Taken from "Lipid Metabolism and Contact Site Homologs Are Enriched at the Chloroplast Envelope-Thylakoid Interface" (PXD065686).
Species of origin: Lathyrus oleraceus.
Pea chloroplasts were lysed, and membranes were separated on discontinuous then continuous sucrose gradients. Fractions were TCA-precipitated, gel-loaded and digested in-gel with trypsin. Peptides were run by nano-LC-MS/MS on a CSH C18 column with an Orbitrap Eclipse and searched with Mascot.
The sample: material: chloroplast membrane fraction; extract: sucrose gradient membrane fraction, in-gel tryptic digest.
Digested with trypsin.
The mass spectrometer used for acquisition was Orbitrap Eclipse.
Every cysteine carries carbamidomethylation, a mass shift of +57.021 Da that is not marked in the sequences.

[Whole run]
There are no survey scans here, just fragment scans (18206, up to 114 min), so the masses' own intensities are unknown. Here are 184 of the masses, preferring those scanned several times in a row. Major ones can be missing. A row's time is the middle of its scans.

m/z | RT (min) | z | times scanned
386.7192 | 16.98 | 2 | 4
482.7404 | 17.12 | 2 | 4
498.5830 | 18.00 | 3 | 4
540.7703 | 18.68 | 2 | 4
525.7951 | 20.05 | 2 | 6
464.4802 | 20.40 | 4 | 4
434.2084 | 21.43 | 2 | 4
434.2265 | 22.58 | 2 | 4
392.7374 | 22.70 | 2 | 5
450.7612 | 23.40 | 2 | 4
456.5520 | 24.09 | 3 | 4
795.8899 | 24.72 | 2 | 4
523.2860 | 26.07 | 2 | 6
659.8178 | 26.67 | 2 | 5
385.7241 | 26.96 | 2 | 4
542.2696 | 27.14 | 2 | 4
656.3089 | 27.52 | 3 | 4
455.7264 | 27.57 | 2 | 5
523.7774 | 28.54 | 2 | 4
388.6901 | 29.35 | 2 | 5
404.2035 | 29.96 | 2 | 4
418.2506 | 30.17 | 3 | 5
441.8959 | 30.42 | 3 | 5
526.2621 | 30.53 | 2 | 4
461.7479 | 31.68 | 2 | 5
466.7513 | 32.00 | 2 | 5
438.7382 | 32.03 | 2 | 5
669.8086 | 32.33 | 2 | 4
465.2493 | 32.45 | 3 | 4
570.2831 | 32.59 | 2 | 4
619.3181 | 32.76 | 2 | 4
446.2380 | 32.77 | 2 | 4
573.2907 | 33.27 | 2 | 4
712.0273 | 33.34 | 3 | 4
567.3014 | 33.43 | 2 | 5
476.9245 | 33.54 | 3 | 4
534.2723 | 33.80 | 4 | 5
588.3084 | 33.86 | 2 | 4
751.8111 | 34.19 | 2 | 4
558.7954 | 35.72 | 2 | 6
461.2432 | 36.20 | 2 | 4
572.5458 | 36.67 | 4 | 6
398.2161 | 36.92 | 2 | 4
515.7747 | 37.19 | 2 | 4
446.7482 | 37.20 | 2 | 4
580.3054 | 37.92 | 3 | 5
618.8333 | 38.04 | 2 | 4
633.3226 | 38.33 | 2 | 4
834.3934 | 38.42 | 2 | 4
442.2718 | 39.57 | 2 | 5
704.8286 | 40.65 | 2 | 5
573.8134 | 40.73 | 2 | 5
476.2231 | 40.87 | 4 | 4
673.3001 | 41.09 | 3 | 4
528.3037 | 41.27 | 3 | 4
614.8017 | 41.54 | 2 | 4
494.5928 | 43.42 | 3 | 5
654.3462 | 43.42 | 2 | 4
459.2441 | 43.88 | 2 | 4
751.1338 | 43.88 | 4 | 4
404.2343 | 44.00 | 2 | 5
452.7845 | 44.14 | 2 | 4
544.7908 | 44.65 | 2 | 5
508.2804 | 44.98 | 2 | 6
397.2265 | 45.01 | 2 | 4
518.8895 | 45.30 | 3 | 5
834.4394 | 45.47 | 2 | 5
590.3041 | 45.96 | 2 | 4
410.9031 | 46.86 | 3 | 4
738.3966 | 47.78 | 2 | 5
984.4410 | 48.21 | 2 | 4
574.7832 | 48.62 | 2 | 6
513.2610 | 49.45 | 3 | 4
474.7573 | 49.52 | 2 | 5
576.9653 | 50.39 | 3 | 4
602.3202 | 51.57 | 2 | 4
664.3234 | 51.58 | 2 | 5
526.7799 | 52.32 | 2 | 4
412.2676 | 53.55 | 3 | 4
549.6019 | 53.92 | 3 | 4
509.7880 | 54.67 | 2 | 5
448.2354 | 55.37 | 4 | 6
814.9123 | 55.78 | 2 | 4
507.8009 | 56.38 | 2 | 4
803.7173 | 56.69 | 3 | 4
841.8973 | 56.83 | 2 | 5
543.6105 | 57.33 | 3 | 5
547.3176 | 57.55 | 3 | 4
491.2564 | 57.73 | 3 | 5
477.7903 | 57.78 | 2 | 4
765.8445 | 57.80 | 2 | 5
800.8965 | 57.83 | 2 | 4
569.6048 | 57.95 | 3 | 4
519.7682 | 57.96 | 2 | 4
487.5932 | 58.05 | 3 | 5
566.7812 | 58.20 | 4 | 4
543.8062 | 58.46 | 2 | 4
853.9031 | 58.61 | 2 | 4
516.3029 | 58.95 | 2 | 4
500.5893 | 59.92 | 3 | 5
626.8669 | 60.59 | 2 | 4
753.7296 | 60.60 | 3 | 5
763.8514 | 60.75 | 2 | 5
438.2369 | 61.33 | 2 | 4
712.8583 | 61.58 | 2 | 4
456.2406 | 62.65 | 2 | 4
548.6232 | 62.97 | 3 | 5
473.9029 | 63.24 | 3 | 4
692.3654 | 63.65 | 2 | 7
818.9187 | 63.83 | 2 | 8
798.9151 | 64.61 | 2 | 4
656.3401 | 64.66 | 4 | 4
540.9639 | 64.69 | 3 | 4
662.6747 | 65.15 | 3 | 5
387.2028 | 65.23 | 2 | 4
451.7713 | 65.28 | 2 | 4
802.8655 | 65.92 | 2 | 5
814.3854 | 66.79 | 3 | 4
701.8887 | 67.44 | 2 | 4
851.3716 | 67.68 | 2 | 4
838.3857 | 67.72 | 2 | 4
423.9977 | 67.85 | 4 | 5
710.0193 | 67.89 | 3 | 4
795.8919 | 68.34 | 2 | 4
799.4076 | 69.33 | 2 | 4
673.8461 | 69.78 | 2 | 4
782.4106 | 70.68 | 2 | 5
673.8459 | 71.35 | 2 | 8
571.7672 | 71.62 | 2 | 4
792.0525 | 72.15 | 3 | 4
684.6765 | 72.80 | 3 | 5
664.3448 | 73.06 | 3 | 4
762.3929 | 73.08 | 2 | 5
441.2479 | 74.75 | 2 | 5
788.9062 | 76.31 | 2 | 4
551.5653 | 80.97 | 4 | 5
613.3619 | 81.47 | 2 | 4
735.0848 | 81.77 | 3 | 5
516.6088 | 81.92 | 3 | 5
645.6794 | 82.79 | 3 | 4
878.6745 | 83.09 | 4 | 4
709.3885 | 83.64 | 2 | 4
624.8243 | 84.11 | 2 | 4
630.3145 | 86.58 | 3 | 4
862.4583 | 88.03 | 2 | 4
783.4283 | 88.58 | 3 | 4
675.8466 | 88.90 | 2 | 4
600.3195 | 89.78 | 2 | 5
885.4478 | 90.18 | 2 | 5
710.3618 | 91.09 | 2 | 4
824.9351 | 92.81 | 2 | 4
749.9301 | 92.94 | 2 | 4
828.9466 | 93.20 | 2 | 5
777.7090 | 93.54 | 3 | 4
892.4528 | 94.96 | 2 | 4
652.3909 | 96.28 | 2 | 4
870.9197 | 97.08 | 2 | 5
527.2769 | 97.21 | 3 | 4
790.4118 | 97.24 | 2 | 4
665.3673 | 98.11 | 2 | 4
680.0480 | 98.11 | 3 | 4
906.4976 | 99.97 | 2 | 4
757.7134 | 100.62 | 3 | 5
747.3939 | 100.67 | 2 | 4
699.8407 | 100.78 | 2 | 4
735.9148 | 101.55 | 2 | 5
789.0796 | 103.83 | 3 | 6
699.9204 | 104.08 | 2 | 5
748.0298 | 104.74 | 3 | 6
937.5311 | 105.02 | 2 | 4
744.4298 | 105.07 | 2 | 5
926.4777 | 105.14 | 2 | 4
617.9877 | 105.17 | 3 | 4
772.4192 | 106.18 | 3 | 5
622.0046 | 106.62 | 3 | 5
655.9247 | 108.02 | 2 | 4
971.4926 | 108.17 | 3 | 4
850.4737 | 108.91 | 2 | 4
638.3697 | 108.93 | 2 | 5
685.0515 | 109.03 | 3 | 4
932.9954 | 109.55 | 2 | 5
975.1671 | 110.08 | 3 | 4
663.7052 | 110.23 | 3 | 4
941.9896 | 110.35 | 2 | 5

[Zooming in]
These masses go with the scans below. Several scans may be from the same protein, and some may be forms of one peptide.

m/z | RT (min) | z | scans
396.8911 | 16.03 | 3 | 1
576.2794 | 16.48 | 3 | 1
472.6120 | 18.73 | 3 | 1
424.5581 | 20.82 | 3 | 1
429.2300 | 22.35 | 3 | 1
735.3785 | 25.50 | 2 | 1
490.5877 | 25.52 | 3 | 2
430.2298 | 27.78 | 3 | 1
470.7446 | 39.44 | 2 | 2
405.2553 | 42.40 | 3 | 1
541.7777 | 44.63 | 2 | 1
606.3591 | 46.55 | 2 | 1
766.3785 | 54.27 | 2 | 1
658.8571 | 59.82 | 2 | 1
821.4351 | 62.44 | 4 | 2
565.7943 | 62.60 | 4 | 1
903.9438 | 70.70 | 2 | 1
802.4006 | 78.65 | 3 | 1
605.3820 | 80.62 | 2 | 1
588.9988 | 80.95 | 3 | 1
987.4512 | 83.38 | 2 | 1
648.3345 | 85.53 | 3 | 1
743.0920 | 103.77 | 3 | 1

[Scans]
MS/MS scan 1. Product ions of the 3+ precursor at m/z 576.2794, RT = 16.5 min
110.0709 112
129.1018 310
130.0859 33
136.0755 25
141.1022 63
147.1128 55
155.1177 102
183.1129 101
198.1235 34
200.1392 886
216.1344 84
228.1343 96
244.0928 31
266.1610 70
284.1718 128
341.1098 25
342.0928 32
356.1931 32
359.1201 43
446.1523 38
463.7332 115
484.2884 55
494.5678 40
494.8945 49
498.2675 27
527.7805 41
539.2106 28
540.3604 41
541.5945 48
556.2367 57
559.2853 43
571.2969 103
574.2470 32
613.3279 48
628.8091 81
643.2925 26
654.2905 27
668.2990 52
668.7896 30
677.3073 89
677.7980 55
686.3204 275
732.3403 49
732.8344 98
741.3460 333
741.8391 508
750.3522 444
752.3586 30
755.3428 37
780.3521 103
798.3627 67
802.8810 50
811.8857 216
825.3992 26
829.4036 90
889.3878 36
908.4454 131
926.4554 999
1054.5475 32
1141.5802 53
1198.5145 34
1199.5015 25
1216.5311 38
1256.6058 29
Fragment assignments: y1 +K at 147.1128, y2 +H at 284.1718, y4 +SL at 484.2884, y5 +E at 613.3279, y7 +SE at 829.4036, y8 +P at 926.4554, y8 2+ at 463.7332, y9 +K at 1054.5475, y9 2+ at 527.7805, y10 +S at 1141.5802, y10 2+ at 571.2969, y11 +D at 1256.6058, y11 2+ at 628.8091, y12 2+ +D at 686.3204, y13 2+ +Q at 750.3522, b2 +NI at 228.1343, b3 +Q at 356.1931, y1-H2O at 129.1018, y1-NH3 at 130.0859, y2-H2O at 266.1610, y8-H2O at 908.4454, y13-H2O 2+ at 741.3460, y13-NH3 2+ at 741.8391, a2 at 200.1392, int. SK-H2O at 198.1235, int. SK at 216.1344, int. QD at 244.0928, int. QDD at 359.1201, int. QDDS at 446.1523, int. PSEESL at 643.2925, immonium H at 110.0709
Candidate sequences:
1. NIQDDSKPSEESLHK (prob. 0.99)

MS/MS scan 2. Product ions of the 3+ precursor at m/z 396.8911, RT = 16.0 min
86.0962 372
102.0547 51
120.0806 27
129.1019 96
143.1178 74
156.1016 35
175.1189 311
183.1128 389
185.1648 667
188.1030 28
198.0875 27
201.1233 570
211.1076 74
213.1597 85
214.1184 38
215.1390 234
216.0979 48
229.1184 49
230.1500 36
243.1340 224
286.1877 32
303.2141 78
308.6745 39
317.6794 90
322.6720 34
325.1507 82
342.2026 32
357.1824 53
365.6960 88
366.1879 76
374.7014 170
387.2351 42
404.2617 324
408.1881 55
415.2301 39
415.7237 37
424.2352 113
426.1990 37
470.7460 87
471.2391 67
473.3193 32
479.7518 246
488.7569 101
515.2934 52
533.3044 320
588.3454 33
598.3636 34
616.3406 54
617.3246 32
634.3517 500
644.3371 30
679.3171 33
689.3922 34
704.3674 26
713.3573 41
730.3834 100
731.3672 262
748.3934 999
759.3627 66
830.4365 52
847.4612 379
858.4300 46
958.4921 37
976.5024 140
Fragment assignments: y1 +R at 175.1189, y2 +K at 303.2141, y3 +T at 404.2617, y4 +E at 533.3044, y5 +T at 634.3517, y5 2+ at 317.6794, y6 +N at 748.3934, y6 2+ at 374.7014, y7 +V at 847.4612, y7 2+ at 424.2352, y8 +E at 976.5024, y8 2+ at 488.7569, b2 +VI at 213.1597, b3 +E at 342.2026, y2-NH3 at 286.1877, y3-NH3 at 387.2351, y4-H2O at 515.2934, y5-H2O at 616.3406, y5-NH3 at 617.3246, y5-H2O 2+ at 308.6745, y6-H2O at 730.3834, y6-NH3 at 731.3672, y6-H2O 2+ at 365.6960, y6-NH3 2+ at 366.1879, y7-NH3 at 830.4365, y7-H2O 2+ at 415.2301, y7-NH3 2+ at 415.7237, y8-H2O at 958.4921, y8-H2O 2+ at 479.7518, a2 at 185.1648, int. NT-CO at 188.1030, int. NT-H2O at 198.0875, int. EV-CO at 201.1233, int. EV-H2O at 211.1076, int. VN at 214.1184, int. IE-CO at 215.1390, int. NT at 216.0979, int. EV at 229.1184, int. TK at 230.1500, int. IE at 243.1340, immonium L/I at 86.0962, immonium E at 102.0547
Candidate sequences:
1. VIEVNTETKR (prob. 0.99)

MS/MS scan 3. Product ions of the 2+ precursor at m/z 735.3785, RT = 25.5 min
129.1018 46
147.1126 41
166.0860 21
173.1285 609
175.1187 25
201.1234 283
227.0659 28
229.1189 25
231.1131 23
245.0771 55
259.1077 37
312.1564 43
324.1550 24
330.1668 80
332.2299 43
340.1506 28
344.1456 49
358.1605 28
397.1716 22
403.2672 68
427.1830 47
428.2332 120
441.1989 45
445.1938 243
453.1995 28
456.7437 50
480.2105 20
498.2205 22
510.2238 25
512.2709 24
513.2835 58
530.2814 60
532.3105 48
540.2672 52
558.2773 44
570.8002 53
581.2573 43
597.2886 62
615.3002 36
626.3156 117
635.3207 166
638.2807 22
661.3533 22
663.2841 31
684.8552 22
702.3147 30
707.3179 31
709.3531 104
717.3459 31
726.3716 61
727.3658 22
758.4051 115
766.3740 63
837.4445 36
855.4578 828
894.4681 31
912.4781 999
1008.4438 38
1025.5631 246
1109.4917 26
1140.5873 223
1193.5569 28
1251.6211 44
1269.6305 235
Fragment assignments: y1 +K at 147.1126, y3 +GK at 332.2299, y4 +A at 403.2672, y5 +E at 532.3105, y6 +E at 661.3533, y7 +P at 758.4051, y8 +P at 855.4578, y8 2+ at 428.2332, y9 +G at 912.4781, y9 2+ at 456.7437, y10 +L at 1025.5631, y10 2+ at 513.2835, y11 +D at 1140.5873, y11 2+ at 570.8002, y12 +E at 1269.6305, y12 2+ at 635.3207, y13 2+ +V at 684.8552, b2 +TV at 201.1234, b3 +E at 330.1668, b4 +D at 445.1938, b5 +L at 558.2773, b6 +G at 615.3002, y1-H2O at 129.1018, y8-H2O at 837.4445, y9-H2O at 894.4681, y12-H2O at 1251.6211, y12-H2O 2+ at 626.3156, b3-H2O at 312.1564, b4-H2O at 427.1830, b5-H2O at 540.2672, b6-H2O at 597.2886, a2 at 173.1285, a5 at 530.2814, p-H2O 2+ at 726.3716, int. ED-H2O at 227.0659, int. VE at 229.1189, int. ED at 245.0771, int. PPE at 324.1550, int. EDL-H2O at 340.1506, int. VED at 344.1456, int. EDL at 358.1605, int. PPEE at 453.1995, int. PPEEAG at 581.2573
Candidate sequences:
1. TVEDLGPPEEAGKK (prob. 0.99)

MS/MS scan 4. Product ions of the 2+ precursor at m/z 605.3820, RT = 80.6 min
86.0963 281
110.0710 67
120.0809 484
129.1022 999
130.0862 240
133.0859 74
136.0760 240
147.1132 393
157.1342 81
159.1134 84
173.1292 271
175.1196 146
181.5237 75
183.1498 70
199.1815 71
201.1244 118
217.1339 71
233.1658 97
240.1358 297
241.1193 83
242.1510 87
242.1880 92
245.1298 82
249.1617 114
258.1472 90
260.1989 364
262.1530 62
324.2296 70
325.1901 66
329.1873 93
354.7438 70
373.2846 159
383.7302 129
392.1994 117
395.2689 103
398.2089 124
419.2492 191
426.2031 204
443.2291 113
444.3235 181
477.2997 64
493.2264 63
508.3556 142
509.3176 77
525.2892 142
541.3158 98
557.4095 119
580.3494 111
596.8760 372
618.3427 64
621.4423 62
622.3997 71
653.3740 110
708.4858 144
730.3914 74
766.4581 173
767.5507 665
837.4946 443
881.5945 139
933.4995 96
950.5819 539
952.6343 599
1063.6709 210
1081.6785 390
Fragment assignments: y1 +K at 147.1132, y2 +L at 260.1989, y3 +L at 373.2846, y4 +A at 444.3235, y5 +L at 557.4095, y7 +PL at 767.5507, y8 +N at 881.5945, y9 +A at 952.6343, y10 +E at 1081.6785, b2 +KE at 258.1472, b3 +A at 329.1873, b4 +N at 443.2291, b6 +PL at 653.3740, b7 +L at 766.4581, b7 2+ at 383.7302, b8 +A at 837.4946, b8 2+ at 419.2492, b9 +L at 950.5819, b10 +L at 1063.6709, y1-NH3 at 130.0862, y2-H2O at 242.1880, b2-H2O at 240.1358, b2-NH3 at 241.1193, b4-NH3 at 426.2031, p-NH3 2+ at 596.8760, int. NPL at 325.1901, int. PLLA at 395.2689, int. PLLAL at 508.3556, int. PLLALL at 621.4423, immonium L/I at 86.0963
Candidate sequences:
1. KEANPLLALLK (prob. 0.99)

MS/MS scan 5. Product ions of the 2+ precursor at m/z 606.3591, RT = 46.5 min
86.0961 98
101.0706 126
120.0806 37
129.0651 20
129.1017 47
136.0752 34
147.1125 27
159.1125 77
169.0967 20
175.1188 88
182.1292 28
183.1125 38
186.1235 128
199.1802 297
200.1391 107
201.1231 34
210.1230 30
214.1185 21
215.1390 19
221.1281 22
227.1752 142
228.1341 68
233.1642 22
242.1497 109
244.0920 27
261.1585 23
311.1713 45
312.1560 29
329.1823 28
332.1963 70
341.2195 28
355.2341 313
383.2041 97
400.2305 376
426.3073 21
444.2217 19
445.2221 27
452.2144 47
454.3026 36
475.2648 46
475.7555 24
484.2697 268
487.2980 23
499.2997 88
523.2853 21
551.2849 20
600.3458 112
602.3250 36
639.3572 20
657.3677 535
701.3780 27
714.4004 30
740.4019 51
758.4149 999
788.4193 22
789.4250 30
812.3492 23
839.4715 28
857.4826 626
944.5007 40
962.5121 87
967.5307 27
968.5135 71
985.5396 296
Fragment assignments: y1 +R at 175.1188, y3 +PQ at 400.2305, y4 +V at 499.2997, y5 +T at 600.3458, y6 +G at 657.3677, y7 +T at 758.4149, y8 +V at 857.4826, y9 +Q at 985.5396, b2 +LL at 227.1752, b3 +Q at 355.2341, b4 +V at 454.3026, y3-NH3 at 383.2041, y6-H2O at 639.3572, y7-H2O at 740.4019, y8-H2O at 839.4715, y9-H2O at 967.5307, y9-NH3 at 968.5135, y9-H2O 2+ at 484.2697, a2 at 199.1802, a4 at 426.3073, int. VT-H2O at 183.1125, int. QV-CO at 200.1391, int. VT at 201.1231, int. QV at 228.1341, int. LQ at 242.1497, int. QVT-H2O at 311.1713, int. QVT at 329.1823, int. LQV at 341.2195, immonium L/I at 86.0961, immonium Q at 101.0706
Candidate sequences:
1. LLQVTGTVPQR (prob. 0.99)

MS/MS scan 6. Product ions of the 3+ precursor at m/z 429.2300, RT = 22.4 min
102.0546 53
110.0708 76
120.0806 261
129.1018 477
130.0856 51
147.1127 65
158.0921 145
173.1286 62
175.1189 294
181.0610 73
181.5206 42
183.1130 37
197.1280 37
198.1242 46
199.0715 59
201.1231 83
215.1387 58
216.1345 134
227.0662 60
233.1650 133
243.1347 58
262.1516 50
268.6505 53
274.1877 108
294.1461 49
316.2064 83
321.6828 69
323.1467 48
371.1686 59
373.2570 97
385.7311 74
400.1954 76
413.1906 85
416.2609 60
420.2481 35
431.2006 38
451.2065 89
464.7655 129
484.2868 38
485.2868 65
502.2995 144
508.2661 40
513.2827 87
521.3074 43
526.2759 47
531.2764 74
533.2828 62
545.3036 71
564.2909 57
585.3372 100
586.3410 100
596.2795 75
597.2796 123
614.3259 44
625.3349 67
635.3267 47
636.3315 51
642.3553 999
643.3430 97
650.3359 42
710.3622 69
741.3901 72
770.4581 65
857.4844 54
Fragment assignments: y1 +R at 175.1189, y3 +QI at 416.2609, y4 +E at 545.3036, y5 +P at 642.3553, y5 2+ at 321.6828, y6 +K at 770.4581, y6 2+ at 385.7311, y7 +S at 857.4844, y8 2+ +A at 464.7655, y9 2+ +L at 521.3074, b7 at 741.3901, y1-NH3 at 158.0921, y5-NH3 at 625.3349, y7-H2O 2+ at 420.2481, b2-H2O at 227.0662, a1 at 102.0546, p 2+ at 643.3430
Candidate sequences:
1. EDLASKPEQIR (prob. 0.99)
Likely also present: NAHQLAM[+15.9949]EVVR [z=3] - y2 at 274.1877, b3 at 323.1467, y3 at 373.2570, b4 at 451.2065, y4 at 502.2995, b5 at 564.2909, b6 at 635.3267

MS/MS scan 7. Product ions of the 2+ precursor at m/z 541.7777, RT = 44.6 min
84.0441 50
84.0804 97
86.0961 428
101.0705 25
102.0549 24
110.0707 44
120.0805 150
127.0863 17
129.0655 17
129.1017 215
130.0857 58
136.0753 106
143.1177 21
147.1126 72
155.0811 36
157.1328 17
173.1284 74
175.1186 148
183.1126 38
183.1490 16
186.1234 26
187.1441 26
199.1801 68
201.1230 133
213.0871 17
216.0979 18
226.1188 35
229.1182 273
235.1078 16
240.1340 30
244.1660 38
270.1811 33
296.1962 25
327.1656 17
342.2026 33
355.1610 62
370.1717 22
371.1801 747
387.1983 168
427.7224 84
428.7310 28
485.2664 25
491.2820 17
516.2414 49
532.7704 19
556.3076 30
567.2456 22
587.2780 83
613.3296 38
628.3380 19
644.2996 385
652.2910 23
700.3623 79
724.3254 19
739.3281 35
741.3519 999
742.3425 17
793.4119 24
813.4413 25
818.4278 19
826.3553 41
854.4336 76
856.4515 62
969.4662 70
Fragment assignments: y1 +R at 175.1186, y3 +PD at 387.1983, y4 +E at 516.2414, y5 +A at 587.2780, y6 +G at 644.2996, y7 +P at 741.3519, y7 2+ at 371.1801, y8 +L at 854.4336, y8 2+ at 427.7224, y9 +D at 969.4662, b2 +ID at 229.1182, b3 +L at 342.2026, b8 at 793.4119, y3-NH3 at 370.1717, y7-NH3 at 724.3254, a2 at 201.1230, p-H2O 2+ at 532.7704, int. GA-CO at 101.0705, int. PG-CO at 127.0863, int. GA at 129.0655, int. PG at 155.0811, int. PD at 213.0871, int. PGA at 226.1188, int. PGAE at 355.1610, immonium E-H2O at 84.0441, immonium L/I at 86.0961, immonium E at 102.0549
Candidate sequences:
1. IDLPGAEPDR (prob. 0.99)

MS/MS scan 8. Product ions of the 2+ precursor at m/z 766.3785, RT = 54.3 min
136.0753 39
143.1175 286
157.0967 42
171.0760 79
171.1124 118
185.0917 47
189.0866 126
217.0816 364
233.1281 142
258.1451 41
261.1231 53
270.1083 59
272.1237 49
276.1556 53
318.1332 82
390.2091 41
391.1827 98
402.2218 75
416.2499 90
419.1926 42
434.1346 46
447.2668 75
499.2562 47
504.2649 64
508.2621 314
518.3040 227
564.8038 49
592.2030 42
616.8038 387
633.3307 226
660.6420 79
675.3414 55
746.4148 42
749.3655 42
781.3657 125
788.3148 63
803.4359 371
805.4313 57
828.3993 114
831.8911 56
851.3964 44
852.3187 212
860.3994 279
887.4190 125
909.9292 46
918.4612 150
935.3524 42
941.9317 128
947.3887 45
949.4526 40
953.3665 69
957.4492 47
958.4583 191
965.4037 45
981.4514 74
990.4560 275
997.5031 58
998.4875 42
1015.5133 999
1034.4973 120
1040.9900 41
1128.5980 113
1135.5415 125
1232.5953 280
Fragment assignments: y2 +EK at 276.1556, y3 +D at 391.1827, y4 +L at 504.2649, y7 +STL at 805.4313, y9 +DN at 1034.4973, y10 +T at 1135.5415, y11 +P at 1232.5953, y11 2+ at 616.8038, b2 +GI at 171.1124, y2-H2O at 258.1451, a2 at 143.1175
Candidate sequences:
1. GIEPTDNSTLLDEK (prob. 0.99)

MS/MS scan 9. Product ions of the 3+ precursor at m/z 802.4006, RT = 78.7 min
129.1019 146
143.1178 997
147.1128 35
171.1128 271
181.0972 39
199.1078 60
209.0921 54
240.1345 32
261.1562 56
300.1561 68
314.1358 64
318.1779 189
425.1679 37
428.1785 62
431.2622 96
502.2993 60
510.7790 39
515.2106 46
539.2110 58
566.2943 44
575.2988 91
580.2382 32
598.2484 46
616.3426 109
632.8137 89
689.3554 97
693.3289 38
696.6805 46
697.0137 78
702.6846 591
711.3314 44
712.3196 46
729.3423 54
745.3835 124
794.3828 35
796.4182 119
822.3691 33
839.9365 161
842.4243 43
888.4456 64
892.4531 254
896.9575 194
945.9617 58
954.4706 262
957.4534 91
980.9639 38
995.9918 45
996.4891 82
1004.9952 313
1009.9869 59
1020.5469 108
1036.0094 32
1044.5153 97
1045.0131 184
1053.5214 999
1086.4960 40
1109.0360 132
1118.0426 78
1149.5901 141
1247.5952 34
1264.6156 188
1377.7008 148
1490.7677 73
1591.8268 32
Relative to scan 8, this peptide measures about 873.44 Da heavier. Recurring here: scan 8's b2. Shifted by that mass, divided by the ion's charge: that scan's y2 to 1149.5901 (y10 here), y3 to 1264.6156 (y11 here), y4 to 1377.7008 (y12 here), y11 2+ to 1053.5214 (y19 2+ here).
Fragment assignments: y1 +K at 147.1128, y2 +N at 261.1562, y3 +G at 318.1779, y4 +L at 431.2622, y5 +A at 502.2993, y6 +N at 616.3426, y7 +E at 745.3835, y8 +F at 892.4531, y9 +K at 1020.5469, y9 2+ at 510.7790, y10 +E at 1149.5901, y10 2+ at 575.2988, y11 +D at 1264.6156, y11 2+ at 632.8137, y12 +L at 1377.7008, y12 2+ at 689.3554, y14 +TL at 1591.8268, y14 2+ at 796.4182, y15 2+ +S at 839.9365, y16 2+ +N at 896.9575, y17 2+ +D at 954.4706, y18 2+ +T at 1004.9952, y19 2+ +P at 1053.5214, y19 3+ at 702.6846, y20 2+ +E at 1118.0426, b2 +GI at 171.1128, b3 +E at 300.1561, b19 2+ at 1044.5153, y1-H2O at 129.1019, y10-H2O 2+ at 566.2943, y11-NH3 at 1247.5952, y16-NH3 2+ at 888.4456, y17-NH3 2+ at 945.9617, y18-H2O 2+ at 995.9918, y18-NH3 2+ at 996.4891, y19-NH3 2+ at 1045.0131, y20-H2O 2+ at 1109.0360, a2 at 143.1178, int. PT-H2O at 181.0972, int. PT at 199.1078, int. PTD at 314.1358, int. PTDN at 428.1785, int. PTDNS at 515.2106
Candidate sequences:
1. GIEPTDNSTLLDEKFENALGNK (prob. 0.99)

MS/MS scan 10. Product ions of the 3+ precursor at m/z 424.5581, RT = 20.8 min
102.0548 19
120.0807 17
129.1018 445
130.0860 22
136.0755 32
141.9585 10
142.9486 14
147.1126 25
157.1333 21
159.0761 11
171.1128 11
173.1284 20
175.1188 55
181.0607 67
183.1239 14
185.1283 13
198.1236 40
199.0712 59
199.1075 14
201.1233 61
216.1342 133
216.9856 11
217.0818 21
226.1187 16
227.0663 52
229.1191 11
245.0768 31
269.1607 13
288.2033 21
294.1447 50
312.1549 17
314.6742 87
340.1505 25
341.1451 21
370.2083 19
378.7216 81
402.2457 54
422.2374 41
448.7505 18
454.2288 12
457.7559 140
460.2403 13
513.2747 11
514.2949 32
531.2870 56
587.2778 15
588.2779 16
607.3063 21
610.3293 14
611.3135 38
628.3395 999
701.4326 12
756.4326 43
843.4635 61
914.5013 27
Fragment assignments: y1 +R at 175.1188, y2 +I at 288.2033, y3 +N at 402.2457, y4 +E at 531.2870, y5 +P at 628.3395, y5 2+ at 314.6742, y6 +K at 756.4326, y6 2+ at 378.7216, y7 +S at 843.4635, y7 2+ at 422.2374, y8 +A at 914.5013, y8 2+ at 457.7559, y9 2+ +L at 514.2949, b2 +ED at 245.0768, y4-H2O at 513.2747, y5-H2O at 610.3293, y5-NH3 at 611.3135, y6-NH3 2+ at 370.2083, y8-H2O 2+ at 448.7505, b2-H2O at 227.0663, b3-H2O at 340.1505, a1 at 102.0548, a2 at 217.0818, int. LA-CO at 157.1333, int. AS at 159.0761, int. LA at 185.1283, int. SK-H2O at 198.1236, int. DL-CO at 201.1233, int. SK at 216.1342, int. DL at 229.1191, int. PEN at 341.1451, int. PENI at 454.2288
Candidate sequences:
1. EDLASKPENIR (prob. 0.99)

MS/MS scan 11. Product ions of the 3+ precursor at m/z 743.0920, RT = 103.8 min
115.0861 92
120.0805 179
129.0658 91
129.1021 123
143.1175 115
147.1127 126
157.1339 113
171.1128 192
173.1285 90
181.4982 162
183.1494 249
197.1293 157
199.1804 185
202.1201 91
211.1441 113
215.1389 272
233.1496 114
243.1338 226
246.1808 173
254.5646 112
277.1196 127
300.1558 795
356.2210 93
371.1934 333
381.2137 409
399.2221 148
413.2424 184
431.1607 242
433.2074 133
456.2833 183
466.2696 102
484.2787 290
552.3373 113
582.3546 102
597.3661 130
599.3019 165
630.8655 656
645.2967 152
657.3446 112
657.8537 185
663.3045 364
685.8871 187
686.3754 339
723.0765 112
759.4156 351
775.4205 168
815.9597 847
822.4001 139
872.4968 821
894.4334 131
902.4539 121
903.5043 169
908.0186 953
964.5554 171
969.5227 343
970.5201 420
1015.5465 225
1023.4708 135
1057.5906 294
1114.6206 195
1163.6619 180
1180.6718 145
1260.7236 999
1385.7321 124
Fragment assignments: y1 +K at 147.1127, y2 +V at 246.1808, y7 at 775.4205, y8 +K at 903.5043, y10 +FI at 1163.6619, y11 +P at 1260.7236, y11 2+ at 630.8655, y13 2+ +EQ at 759.4156, y14 2+ +L at 815.9597, y15 2+ +L at 872.4968, y16 2+ +A at 908.0186, y17 2+ +L at 964.5554, y19 2+ +GE at 1057.5906, b2 +LG at 171.1128, b3 +E at 300.1558, b4 +L at 413.2424, b5 +A at 484.2787, b6 +L at 597.3661, y1-H2O at 129.1021, y12-H2O 2+ at 685.8871, y12-NH3 2+ at 686.3754, b5-H2O at 466.2696, a2 at 143.1175, a5 at 456.2833, int. EL-CO at 215.1389, int. EL at 243.1338, int. LLE at 356.2210, int. LEQ at 371.1934, immonium F at 120.0805
Candidate sequences:
1. LGELALLEQPFIKDDSVLVK (prob. 0.99)

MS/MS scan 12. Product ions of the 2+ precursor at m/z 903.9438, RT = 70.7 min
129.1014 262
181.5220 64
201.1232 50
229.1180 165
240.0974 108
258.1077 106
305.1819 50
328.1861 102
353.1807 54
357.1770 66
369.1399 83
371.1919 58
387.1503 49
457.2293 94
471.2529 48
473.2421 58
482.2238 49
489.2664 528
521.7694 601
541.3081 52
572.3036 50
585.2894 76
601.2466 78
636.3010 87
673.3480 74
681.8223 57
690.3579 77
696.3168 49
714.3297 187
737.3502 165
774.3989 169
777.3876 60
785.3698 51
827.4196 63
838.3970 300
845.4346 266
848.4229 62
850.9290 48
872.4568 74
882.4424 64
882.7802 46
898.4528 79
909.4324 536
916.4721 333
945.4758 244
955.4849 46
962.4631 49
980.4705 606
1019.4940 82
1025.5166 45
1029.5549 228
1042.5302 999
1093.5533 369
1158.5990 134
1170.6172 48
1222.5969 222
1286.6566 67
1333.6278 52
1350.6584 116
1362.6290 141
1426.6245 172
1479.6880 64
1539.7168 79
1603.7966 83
Fragment assignments: y3 +SAK at 305.1819, y5 +PS at 489.2664, y6 +M[+15.9949] at 636.3010, y7 +T at 737.3502, y8 +T at 838.3970, y9 +A at 909.4324, y10 +A at 980.4705, y11 +L at 1093.5533, y12 +E at 1222.5969, y13 +Q at 1350.6584, y14 +E at 1479.6880, b2 +LD at 229.1180, b3 +V at 328.1861, b4 +E at 457.2293, b5 +Q at 585.2894, b6 +E at 714.3297, b7 +L at 827.4196, b8 +A at 898.4528, y1-H2O at 129.1014, y5-H2O at 471.2529, y6-CH4SO at 572.3036, y7-CH4SO at 673.3480, y8-CH4SO at 774.3989, y9-CH4SO at 845.4346, y10-CH4SO at 916.4721, y10-H2O at 962.4631, y10-NH3 2+ at 482.2238, y11-CH4SO at 1029.5549, y12-CH4SO at 1158.5990, y13-CH4SO at 1286.6566, y13-NH3 at 1333.6278, b6-H2O at 696.3168, a2 at 201.1232, int. EQ-H2O at 240.0974, int. EQ at 258.1077, int. QEL-H2O at 353.1807, int. VEQ at 357.1770, int. EQE-H2O at 369.1399, int. QEL at 371.1919, int. EQE at 387.1503
Candidate sequences:
1. LDVEQELAATTM[+15.9949]PSSAK (prob. 0.99)
Likely also present: SRPLSPYAM[+15.9949]YEDLKPPASPSPSFR [z=3] - b5 at 541.3081, y6 at 690.3579, y7 at 777.3876, y8 at 848.4229, b8 at 872.4568, y9 at 945.4758, b9 at 1019.4940, y10 at 1042.5302, b12 at 1426.6245, b13 at 1539.7168

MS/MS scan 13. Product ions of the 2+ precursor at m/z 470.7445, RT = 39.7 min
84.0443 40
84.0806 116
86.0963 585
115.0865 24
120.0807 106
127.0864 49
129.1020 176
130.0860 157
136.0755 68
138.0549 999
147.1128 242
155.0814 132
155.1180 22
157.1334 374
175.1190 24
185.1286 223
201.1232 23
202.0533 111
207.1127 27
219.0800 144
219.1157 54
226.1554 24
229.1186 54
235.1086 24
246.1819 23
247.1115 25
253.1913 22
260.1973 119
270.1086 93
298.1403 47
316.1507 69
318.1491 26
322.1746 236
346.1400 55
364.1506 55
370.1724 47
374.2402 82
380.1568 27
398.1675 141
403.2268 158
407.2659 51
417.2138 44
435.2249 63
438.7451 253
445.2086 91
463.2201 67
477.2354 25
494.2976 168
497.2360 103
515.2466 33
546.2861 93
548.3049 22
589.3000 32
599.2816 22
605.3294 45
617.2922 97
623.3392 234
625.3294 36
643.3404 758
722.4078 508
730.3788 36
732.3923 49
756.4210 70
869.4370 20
Fragment assignments: y1 +K at 147.1128, y2 +I at 260.1973, y3 +F at 407.2659, y4 +S at 494.2976, y5 +E at 623.3392, y6 +V at 722.4078, y7 +M[+15.9949] at 869.4370, y7 2+ at 435.2249, b2 +AM[+15.9949] at 219.0800, b3 +V at 318.1491, y1-H2O at 129.1020, y1-NH3 at 130.0860, y5-H2O at 605.3294, y7-CH4SO 2+ at 403.2268, b2-CH4SO at 155.0814, b6-CH4SO at 617.2922, b7-CH4SO at 730.3788, p-CH4SO 2+ at 438.7451, int. VES-H2O at 298.1403, int. VES at 316.1507, int. ESF-H2O at 346.1400, int. ESF at 364.1506, int. VESF at 463.2201, int. ESFI at 477.2354, immonium E-H2O at 84.0443, immonium K-NH3 at 84.0806, immonium L/I at 86.0963, immonium F at 120.0807
Candidate sequences:
1. AM[+15.9949]VESFIK (prob. 0.99)

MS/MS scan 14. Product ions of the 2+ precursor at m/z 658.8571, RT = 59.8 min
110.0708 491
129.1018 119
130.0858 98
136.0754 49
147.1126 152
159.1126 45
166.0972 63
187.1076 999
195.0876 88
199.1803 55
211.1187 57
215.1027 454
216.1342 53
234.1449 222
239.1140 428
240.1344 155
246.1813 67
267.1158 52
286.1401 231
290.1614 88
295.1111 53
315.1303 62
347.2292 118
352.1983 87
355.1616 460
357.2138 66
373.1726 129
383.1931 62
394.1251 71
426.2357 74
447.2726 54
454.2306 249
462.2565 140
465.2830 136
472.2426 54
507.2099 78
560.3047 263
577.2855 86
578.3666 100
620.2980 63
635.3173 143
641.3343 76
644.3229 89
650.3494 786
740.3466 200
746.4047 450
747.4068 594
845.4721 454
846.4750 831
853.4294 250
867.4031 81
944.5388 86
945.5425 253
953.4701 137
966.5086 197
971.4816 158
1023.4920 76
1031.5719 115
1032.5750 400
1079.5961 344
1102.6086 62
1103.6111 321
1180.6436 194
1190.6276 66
Fragment assignments: y1 +K at 147.1126, y2 +V at 246.1813, y5 +GQE at 560.3047, y7 +SV at 746.4047, y8 +V at 845.4721, y9 +V at 944.5388, y10 +S at 1031.5719, y11 +A at 1102.6086, b2 +DV at 215.1027, b3 +A at 286.1401, b4 +S at 373.1726, b5 +V at 472.2426, y1-H2O at 129.1018, y1-NH3 at 130.0858, y3-H2O at 357.2138, b4-H2O at 355.1616, b5-H2O at 454.2306, a2 at 187.1076, p-NH3 2+ at 650.3494, int. GQE at 315.1303
Candidate sequences:
1. DVASVVSVGQEVK (prob. 0.99)

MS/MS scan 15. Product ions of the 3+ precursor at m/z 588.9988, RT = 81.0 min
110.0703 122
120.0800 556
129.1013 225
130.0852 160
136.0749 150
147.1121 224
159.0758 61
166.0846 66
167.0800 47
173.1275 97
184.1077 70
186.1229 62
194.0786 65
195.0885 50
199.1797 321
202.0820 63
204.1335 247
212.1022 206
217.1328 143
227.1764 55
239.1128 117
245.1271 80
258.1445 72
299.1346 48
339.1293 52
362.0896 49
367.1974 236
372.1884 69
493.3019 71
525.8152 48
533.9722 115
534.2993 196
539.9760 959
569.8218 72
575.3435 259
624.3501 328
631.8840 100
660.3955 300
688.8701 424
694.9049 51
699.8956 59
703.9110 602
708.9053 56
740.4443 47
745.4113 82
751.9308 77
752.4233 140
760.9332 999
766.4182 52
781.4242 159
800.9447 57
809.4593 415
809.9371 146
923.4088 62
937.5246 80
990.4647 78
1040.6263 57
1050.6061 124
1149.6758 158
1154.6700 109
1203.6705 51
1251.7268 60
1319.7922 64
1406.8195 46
Fragment assignments: y1 +K at 147.1121, y2 +G at 204.1335, y3 +Y at 367.1974, y7 at 781.4242, y8 +R at 937.5246, y9 +L at 1050.6061, y10 +V at 1149.6758, y10 2+ at 575.3435, y11 2+ +I at 631.8840, y12 +G at 1319.7922, y12 2+ at 660.3955, y13 +S at 1406.8195, y13 2+ at 703.9110, y14 2+ +N at 760.9332, y15 2+ +P at 809.4593, y15 3+ at 539.9760, b2 +FP at 245.1271, b11 2+ at 569.8218, b13 2+ +FI at 699.8956, b15 2+ +YG at 809.9371, y1-H2O at 129.1013, y1-NH3 at 130.0852, y2-H2O at 186.1229, y13-H2O 2+ at 694.9049, y14-H2O 2+ at 751.9308, y14-NH3 2+ at 752.4233, a2 at 217.1328, int. PN-CO at 184.1077, int. NS at 202.0820, int. PN at 212.1022, int. SGI at 258.1445, int. PNS at 299.1346, int. NSGI at 372.1884, immonium F at 120.0800, immonium Y at 136.0749
Candidate sequences:
1. FPNSGIVLRPGFIYGK (prob. 0.99)

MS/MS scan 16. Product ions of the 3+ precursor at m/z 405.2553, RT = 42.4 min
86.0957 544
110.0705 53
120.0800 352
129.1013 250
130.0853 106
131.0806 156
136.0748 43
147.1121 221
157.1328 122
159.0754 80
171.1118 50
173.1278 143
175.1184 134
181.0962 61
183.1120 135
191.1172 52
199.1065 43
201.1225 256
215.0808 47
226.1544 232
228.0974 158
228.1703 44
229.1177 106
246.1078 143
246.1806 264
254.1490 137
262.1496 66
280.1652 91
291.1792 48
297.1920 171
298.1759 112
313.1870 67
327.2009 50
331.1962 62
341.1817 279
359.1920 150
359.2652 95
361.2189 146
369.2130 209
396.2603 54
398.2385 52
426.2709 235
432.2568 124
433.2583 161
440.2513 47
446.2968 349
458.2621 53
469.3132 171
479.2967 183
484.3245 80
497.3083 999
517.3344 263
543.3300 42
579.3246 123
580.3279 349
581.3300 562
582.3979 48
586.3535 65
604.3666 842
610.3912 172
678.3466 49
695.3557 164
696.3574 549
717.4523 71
Fragment assignments: y1 +K at 147.1121, y2 +V at 246.1806, y3 +L at 359.2652, y4 +S at 446.2968, y5 +A at 517.3344, y6 +S at 604.3666, y7 +I at 717.4523, y11 2+ at 543.3300, b2 +KP at 226.1544, b3 +T at 327.2009, b4 +V at 426.2709, b5 +A at 497.3083, b6 +I at 610.3912, y1-H2O at 129.1013, y1-NH3 at 130.0853, y2-H2O at 228.1703, y6-H2O at 586.3535, b5-H2O at 479.2967, a5 at 469.3132, a6 at 582.3979, int. SA-CO at 131.0806, int. SA at 159.0754, int. VA at 171.1118, int. TV-CO at 173.1278, int. PT-H2O at 181.0962, int. TV-H2O at 183.1120, int. PT at 199.1065, int. TV at 201.1225, int. SAS-H2O at 228.0974, int. SAS at 246.1078, int. PTV-H2O at 280.1652, int. PTV at 298.1759, int. ISAS at 359.1920, int. PTVA at 369.2130, immonium L/I at 86.0957
Candidate sequences:
1. KPTVAISASLVK (prob. 0.99)

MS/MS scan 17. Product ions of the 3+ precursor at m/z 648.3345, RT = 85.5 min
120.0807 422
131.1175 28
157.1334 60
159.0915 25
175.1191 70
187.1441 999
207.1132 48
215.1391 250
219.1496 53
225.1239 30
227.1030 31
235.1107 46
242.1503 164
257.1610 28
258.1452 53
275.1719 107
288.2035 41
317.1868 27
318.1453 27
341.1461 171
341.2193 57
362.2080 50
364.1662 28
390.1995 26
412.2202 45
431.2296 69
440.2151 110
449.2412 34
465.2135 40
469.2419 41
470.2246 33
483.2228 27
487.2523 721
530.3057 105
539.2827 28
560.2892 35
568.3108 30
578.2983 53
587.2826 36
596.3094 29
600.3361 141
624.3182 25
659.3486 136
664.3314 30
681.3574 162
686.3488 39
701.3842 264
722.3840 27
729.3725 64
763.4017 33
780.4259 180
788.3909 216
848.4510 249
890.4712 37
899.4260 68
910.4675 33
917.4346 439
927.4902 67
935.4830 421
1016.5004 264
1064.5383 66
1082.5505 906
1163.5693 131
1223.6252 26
Fragment assignments: y1 +R at 175.1191, y2 +L at 288.2035, y4 +NQ at 530.3057, y5 +E at 659.3486, y6 +E at 788.3909, y7 +E at 917.4346, y8 +V at 1016.5004, y9 +F at 1163.5693, b2 +LQ at 242.1503, b3 +V at 341.2193, b6 +PEN at 681.3574, b7 +V at 780.4259, b8 +F at 927.4902, y7-H2O at 899.4260, b2-NH3 at 225.1239, b6-NH3 at 664.3314, b7-NH3 at 763.4017, b8-NH3 at 910.4675, int. PEN at 341.1461, int. VPEN at 440.2151, int. PENVF at 587.2826, int. PENVFV at 686.3488, immonium F at 120.0807
Candidate sequences:
1. LQVPENVFVEEENQLR (prob. 0.99)
Likely also present: TIFSFTLPDQK [z=2] - b2 at 215.1391, y2 at 275.1719, b3 at 362.2080, y3 at 390.1995, b4 at 449.2412, y4 at 487.2523, b5 at 596.3094, y5 at 600.3361, y6 at 701.3842, y7 at 848.4510, y8 at 935.4830, y9 at 1082.5505

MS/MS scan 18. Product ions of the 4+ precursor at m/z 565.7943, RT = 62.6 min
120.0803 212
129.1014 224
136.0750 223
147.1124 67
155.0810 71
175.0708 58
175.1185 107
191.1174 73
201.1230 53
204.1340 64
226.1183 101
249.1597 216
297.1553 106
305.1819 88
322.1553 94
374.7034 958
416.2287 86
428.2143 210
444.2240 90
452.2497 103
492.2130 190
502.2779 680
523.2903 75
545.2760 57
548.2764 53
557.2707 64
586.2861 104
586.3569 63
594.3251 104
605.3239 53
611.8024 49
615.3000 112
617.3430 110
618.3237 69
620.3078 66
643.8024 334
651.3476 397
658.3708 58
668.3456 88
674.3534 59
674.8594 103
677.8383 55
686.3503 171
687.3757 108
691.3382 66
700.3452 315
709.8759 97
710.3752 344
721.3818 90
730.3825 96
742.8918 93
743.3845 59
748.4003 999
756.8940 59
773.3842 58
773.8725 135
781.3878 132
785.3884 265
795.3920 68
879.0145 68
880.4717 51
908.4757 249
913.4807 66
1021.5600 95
Fragment assignments: y1 +K at 147.1124, y2 +G at 204.1340, y3 +T at 305.1819, y4 +F at 452.2497, y5 +A at 523.2903, y6 +A at 594.3251, y7 +G at 651.3476, y8 +P at 748.4003, y8 2+ at 374.7034, y13 2+ at 674.3534, b4 at 492.2130, b7 +PPV at 785.3884, b8 +K at 913.4807, b10 2+ +EE at 586.2861, b11 2+ +D at 643.8024, b12 2+ +L at 700.3452, b13 2+ +I at 756.8940, b19 3+ at 686.3503, y1-H2O at 129.1014, y8-H2O at 730.3825, b4-CH4SO at 428.2143, b12-H2O 2+ at 691.3382, int. PG at 155.0810, int. PGA at 226.1183, int. PGAA at 297.1553, int. PGAAF at 444.2240, int. PGAAFT at 545.2760, immonium F at 120.0803
Candidate sequences:
1. KSEM[+15.9949]PPVKEEDLIPGAAFTGK (prob. 0.99)

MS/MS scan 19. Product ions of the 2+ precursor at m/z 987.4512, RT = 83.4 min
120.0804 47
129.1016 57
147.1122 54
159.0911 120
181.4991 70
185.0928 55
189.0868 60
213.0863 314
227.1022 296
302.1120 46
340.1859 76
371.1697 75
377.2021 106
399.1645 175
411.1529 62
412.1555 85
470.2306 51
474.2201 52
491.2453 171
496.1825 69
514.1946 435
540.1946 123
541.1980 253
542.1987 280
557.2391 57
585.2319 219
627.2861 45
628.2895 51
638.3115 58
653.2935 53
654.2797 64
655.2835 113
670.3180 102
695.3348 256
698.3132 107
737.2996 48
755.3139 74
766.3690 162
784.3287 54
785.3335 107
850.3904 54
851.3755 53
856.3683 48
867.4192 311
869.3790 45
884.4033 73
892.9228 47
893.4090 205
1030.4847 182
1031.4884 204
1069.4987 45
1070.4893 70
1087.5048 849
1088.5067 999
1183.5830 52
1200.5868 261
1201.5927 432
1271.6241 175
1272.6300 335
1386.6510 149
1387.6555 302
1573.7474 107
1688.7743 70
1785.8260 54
Fragment assignments: -
Candidate sequences: unknown
Some peaks fit a peptide that may have been co-isolated: TSPDWDALGYTAGFNTEK [z=2] - y1 at 147.1122, b2 at 189.0868, y3 at 377.2021, y4 at 491.2453, y5 at 638.3115, y6 at 695.3348, y7 at 766.3690, y8 at 867.4192, y9 at 1030.4847, y10 at 1087.5048, y11 at 1200.5868, y12 at 1271.6241, y13 at 1386.6510

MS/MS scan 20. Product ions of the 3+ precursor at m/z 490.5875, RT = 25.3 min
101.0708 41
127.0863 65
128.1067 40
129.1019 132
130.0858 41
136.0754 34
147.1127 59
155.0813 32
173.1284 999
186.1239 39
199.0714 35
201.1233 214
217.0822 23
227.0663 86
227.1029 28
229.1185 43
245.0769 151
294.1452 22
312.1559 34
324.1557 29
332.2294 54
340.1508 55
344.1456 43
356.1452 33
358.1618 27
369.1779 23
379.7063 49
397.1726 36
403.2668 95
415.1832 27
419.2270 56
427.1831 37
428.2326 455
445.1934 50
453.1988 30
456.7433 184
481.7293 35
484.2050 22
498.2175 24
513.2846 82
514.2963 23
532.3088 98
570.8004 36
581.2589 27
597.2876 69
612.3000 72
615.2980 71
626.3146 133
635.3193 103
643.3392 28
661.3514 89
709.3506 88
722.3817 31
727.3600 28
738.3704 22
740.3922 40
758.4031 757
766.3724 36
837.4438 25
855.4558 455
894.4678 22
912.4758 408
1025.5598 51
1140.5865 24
The same neutral mass as scan 3, in a different charge state and at about the same time. Shared peaks include that scan's y8 2+, y9, y9 2+, y10, y10 2+, y11, y11 2+ and y12 2+.
Fragment assignments: y1 +K at 147.1127, y3 +GK at 332.2294, y4 +A at 403.2668, y5 +E at 532.3088, y6 +E at 661.3514, y7 +P at 758.4031, y7 2+ at 379.7063, y8 +P at 855.4558, y8 2+ at 428.2326, y9 +G at 912.4758, y9 2+ at 456.7433, y10 +L at 1025.5598, y10 2+ at 513.2846, y11 +D at 1140.5865, y11 2+ at 570.8004, y12 2+ +E at 635.3193, b2 +TV at 201.1233, b4 +ED at 445.1934, b6 +LG at 615.2980, y1-H2O at 129.1019, y1-NH3 at 130.0858, y5-H2O at 514.2963, y6-H2O at 643.3392, y7-H2O at 740.3922, y8-H2O at 837.4438, y8-H2O 2+ at 419.2270, y9-H2O at 894.4678, y12-H2O 2+ at 626.3146, b3-H2O at 312.1559, b4-H2O at 427.1831, b6-H2O at 597.2876, a2 at 173.1284, int. GP-CO at 127.0863, int. GP at 155.0813, int. GK at 186.1239, int. ED-CO at 217.0822, int. ED-H2O at 227.0663, int. PE at 227.1029, int. VE at 229.1185, int. ED at 245.0769, int. PPE at 324.1557, int. EDL-H2O at 340.1508, int. VED at 344.1456, int. PEE at 356.1452, int. EDL at 358.1618, int. EDLG at 415.1832, int. PPEE at 453.1988, int. PEEAG at 484.2050, int. PPEEAG at 581.2589, int. PEEAGK at 612.3000
Candidate sequences:
1. TVEDLGPPEEAGKK (prob. 0.99)

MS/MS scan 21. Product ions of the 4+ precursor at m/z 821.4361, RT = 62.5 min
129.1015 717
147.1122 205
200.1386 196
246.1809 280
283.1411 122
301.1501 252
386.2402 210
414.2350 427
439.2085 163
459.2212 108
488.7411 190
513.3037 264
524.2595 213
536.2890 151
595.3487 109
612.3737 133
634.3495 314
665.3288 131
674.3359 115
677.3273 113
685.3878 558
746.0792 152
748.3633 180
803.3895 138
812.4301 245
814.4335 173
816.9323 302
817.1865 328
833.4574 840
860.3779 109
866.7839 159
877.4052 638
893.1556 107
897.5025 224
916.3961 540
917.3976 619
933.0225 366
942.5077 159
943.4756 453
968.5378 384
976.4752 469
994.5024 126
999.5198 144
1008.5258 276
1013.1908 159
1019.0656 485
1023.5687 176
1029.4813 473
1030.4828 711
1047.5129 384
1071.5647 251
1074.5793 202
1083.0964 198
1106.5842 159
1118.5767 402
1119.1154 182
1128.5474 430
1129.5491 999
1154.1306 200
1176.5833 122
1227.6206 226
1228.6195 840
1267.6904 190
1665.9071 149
Fragment assignments: y1 +K at 147.1122, y2 +V at 246.1809, y7 at 685.3878, y8 +E at 814.4335, y9 +E at 943.4756, y10 +K at 1071.5647, y10 2+ at 536.2890, y12 +PV at 1267.6904, y12 2+ at 634.3495, y16 at 1665.9071, y16 2+ at 833.4574, y17 2+ +K at 897.5025, y18 2+ +A at 933.0225, y19 2+ +A at 968.5378, y20 2+ +T at 1019.0656, y21 2+ +Q at 1083.0964, y22 3+ +A at 746.0792, y23 2+ +A at 1154.1306, y27 3+ at 893.1556, b4 at 459.2212, b6 +FA at 677.3273, b7 +A at 748.3633, b8 +E at 877.4052, b8 2+ at 439.2085, b9 +V at 976.4752, b9 2+ at 488.7411, b10 +A at 1047.5129, b10 2+ at 524.2595, b13 2+ +AQT at 674.3359, b20 2+ at 1008.5258, b22 2+ +PV at 1106.5842, b25 3+ +KEE at 866.7839, b30 3+ at 1013.1908, y1-H2O at 129.1015, y21-NH3 2+ at 1074.5793, b8-NH3 at 860.3779, b10-NH3 at 1030.4828, b13-H2O 2+ at 665.3288, b20-H2O 2+ at 999.5198, p-H2O 4+ at 816.9323, p-NH3 4+ at 817.1865, int. AK at 200.1386, int. AQT-H2O at 283.1411, int. AQT at 301.1501, int. PVTTPV at 595.3487
Candidate sequences:
1. KSQDFAAEVAAQTAAKPVTTPVKEEPAAAEVK (prob. 0.99)

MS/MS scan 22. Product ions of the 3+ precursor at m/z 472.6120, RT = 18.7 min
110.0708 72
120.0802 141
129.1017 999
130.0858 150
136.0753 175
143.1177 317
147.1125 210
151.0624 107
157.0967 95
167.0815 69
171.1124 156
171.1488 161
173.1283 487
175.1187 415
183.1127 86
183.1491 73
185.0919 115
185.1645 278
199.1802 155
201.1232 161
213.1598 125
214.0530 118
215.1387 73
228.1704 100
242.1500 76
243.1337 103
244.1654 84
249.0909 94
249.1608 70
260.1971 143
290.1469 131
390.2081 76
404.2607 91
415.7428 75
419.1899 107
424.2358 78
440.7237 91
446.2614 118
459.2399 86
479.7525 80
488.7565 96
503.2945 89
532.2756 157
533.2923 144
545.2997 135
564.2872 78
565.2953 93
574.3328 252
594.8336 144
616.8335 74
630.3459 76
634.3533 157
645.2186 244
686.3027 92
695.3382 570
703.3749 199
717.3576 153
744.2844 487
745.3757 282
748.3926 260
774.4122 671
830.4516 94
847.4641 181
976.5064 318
Against scan 2, the neutral mass is about 227.16 Da heavier. Recurring here: that scan's y1, y3, y5, y6, y7, y7 2+, y8 and y8 2+.
Fragment assignments: y1 +R at 175.1187, y3 +TK at 404.2607, y5 +TE at 634.3533, y6 +N at 748.3926, y7 +V at 847.4641, y7 2+ at 424.2358, y8 +E at 976.5064, y8 2+ at 488.7565, y9 2+ +I at 545.2997, y10 2+ +V at 594.8336, b2 +VK at 228.1704, y8-H2O 2+ at 479.7525
Candidate sequences:
1. VKVIEVNTETKR (prob. 0.99)
Likely also present: AVAEALQSR [z=2] - b2 at 171.1124, b3 at 242.1500, y3 at 390.2081, y4 at 503.2945, y5 at 574.3328, y6 at 703.3749, y7 at 774.4122

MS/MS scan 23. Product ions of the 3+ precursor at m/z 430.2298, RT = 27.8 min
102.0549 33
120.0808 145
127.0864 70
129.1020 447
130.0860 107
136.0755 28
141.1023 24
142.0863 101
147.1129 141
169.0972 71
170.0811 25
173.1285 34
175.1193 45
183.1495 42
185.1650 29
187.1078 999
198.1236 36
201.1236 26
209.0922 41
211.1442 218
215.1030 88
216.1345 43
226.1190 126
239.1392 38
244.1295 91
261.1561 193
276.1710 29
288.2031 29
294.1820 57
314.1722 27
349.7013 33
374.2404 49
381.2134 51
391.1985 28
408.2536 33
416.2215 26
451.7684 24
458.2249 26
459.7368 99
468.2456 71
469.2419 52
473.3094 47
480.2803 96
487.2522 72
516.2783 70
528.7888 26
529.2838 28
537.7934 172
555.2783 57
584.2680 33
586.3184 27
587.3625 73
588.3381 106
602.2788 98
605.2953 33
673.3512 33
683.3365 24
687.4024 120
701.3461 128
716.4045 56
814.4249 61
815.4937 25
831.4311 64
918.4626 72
Fragment assignments: y1 +K at 147.1129, y2 +N at 261.1561, y3 +I at 374.2404, y4 +V at 473.3094, y5 +D at 588.3381, y6 +V at 687.4024, y7 +K at 815.4937, y7 2+ at 408.2536, y8 2+ +S at 451.7684, y9 2+ +G at 480.2803, y10 2+ +D at 537.7934, b2 +DV at 215.1030, b6 at 602.2788, b7 +V at 701.3461, b9 2+ +DV at 458.2249, y1-H2O at 129.1020, y1-NH3 at 130.0860, y2-NH3 at 244.1295, y10-H2O 2+ at 528.7888, y10-NH3 2+ at 529.2838, b6-H2O at 584.2680, b7-H2O at 683.3365, a2 at 187.1078, a7 at 673.3512, int. SK-H2O at 198.1236, int. SK at 216.1345, int. VDV at 314.1722
Candidate sequences:
1. DVDGSKVDVINK (prob. 0.99)
Likely also present: FKDVDESSSFK [z=3] - b2 at 276.1710, y2 at 294.1820, y3 at 381.2134, b3 at 391.1985, y4 at 468.2456, y5 at 555.2783, b5 at 605.2953

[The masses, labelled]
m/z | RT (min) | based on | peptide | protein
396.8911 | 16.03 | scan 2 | VIEVNTETKR | EFTS
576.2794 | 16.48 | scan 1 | NIQDDSKPSEESLHK | DNA-binding protein PD2 (O04697)
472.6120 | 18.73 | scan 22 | VKVIEVNTETKR | EFTS
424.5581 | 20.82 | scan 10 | EDLASKPENIR | EFTS
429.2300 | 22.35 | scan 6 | EDLASKPEQIR | EFTS
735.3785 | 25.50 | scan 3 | TVEDLGPPEEAGKK | PsbP domain-containing protein 1 (A0A9D5AUA0)
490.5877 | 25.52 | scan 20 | TVEDLGPPEEAGKK | PsbP domain-containing protein 1 (A0A9D5AUA0)
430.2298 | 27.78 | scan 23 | DVDGSKVDVINK | DNA-binding protein PD2 (O04697)
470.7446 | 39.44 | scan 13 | AM[+15.9949]VESFIK | DNA-binding protein PD2 (O04697)
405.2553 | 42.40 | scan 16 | KPTVAISASLVK | EFTS
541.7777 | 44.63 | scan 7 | IDLPGAEPDR | Translation factor GUF1 homolog, chloroplastic (A0A9D4WN80)
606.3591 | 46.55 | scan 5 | LLQVTGTVPQR | Translation factor GUF1 homolog, chloroplastic (A0A9D4WN80)
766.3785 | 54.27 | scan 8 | GIEPTDNSTLLDEK | DNA-binding protein PD2 (O04697)
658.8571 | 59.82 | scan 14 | DVASVVSVGQEVK | EFTS
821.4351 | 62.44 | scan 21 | KSQDFAAEVAAQTAAKPVTTPVKEEPAAAEVK | EFTS
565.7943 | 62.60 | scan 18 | KSEM[+15.9949]PPVKEEDLIPGAAFTGK | EFTS
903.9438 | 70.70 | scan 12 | LDVEQELAATTM[+15.9949]PSSAK | DNA-binding protein PD2 (O04697)
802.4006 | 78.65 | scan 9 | GIEPTDNSTLLDEKFENALGNK | DNA-binding protein PD2 (O04697)
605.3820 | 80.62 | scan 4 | KEANPLLALLK | DNA-binding protein PD2 (O04697)
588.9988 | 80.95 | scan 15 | FPNSGIVLRPGFIYGK | NAD(P)-binding domain-containing protein (A0A9D4YFR8)
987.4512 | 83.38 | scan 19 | unassigned | -
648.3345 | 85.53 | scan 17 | LQVPENVFVEEENQLR | PsbP domain-containing protein 1 (A0A9D5AUA0)
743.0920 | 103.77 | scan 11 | LGELALLEQPFIKDDSVLVK | EFTS

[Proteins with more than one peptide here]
- Scans 1, 4, 8, 9, 12, 13 and 23: 7 peptides of DNA-binding protein PD2 (O04697). These scans cover residues 37-44, 369-380, 397-413, 470-491, 538-552 and 591-601 of its 632 residues.
- Scans 2, 6, 10, 11, 14, 16, 18, 21 and 22: 9 peptides of Elongation factor Ts, mitochondrial (EFTS, A0A9D4YQ80). These scans cover residues 131-151, 184-208, 726-736, 798-829, 835-846, 967-977 and 989-1008 of its 1044 residues.
- Scans 3, 17 and 20: 2 peptides of PsbP domain-containing protein 1 (KIW84_030677, A0A9D5AUA0). These scans cover residues 124-137 and 222-237 of its 250 residues.
- Scans 5 and 7: 2 peptides of Translation factor GUF1 homolog, chloroplastic (KIW84_051871, A0A9D4WN80). These scans cover residues 115-125 and 223-232 of its 690 residues.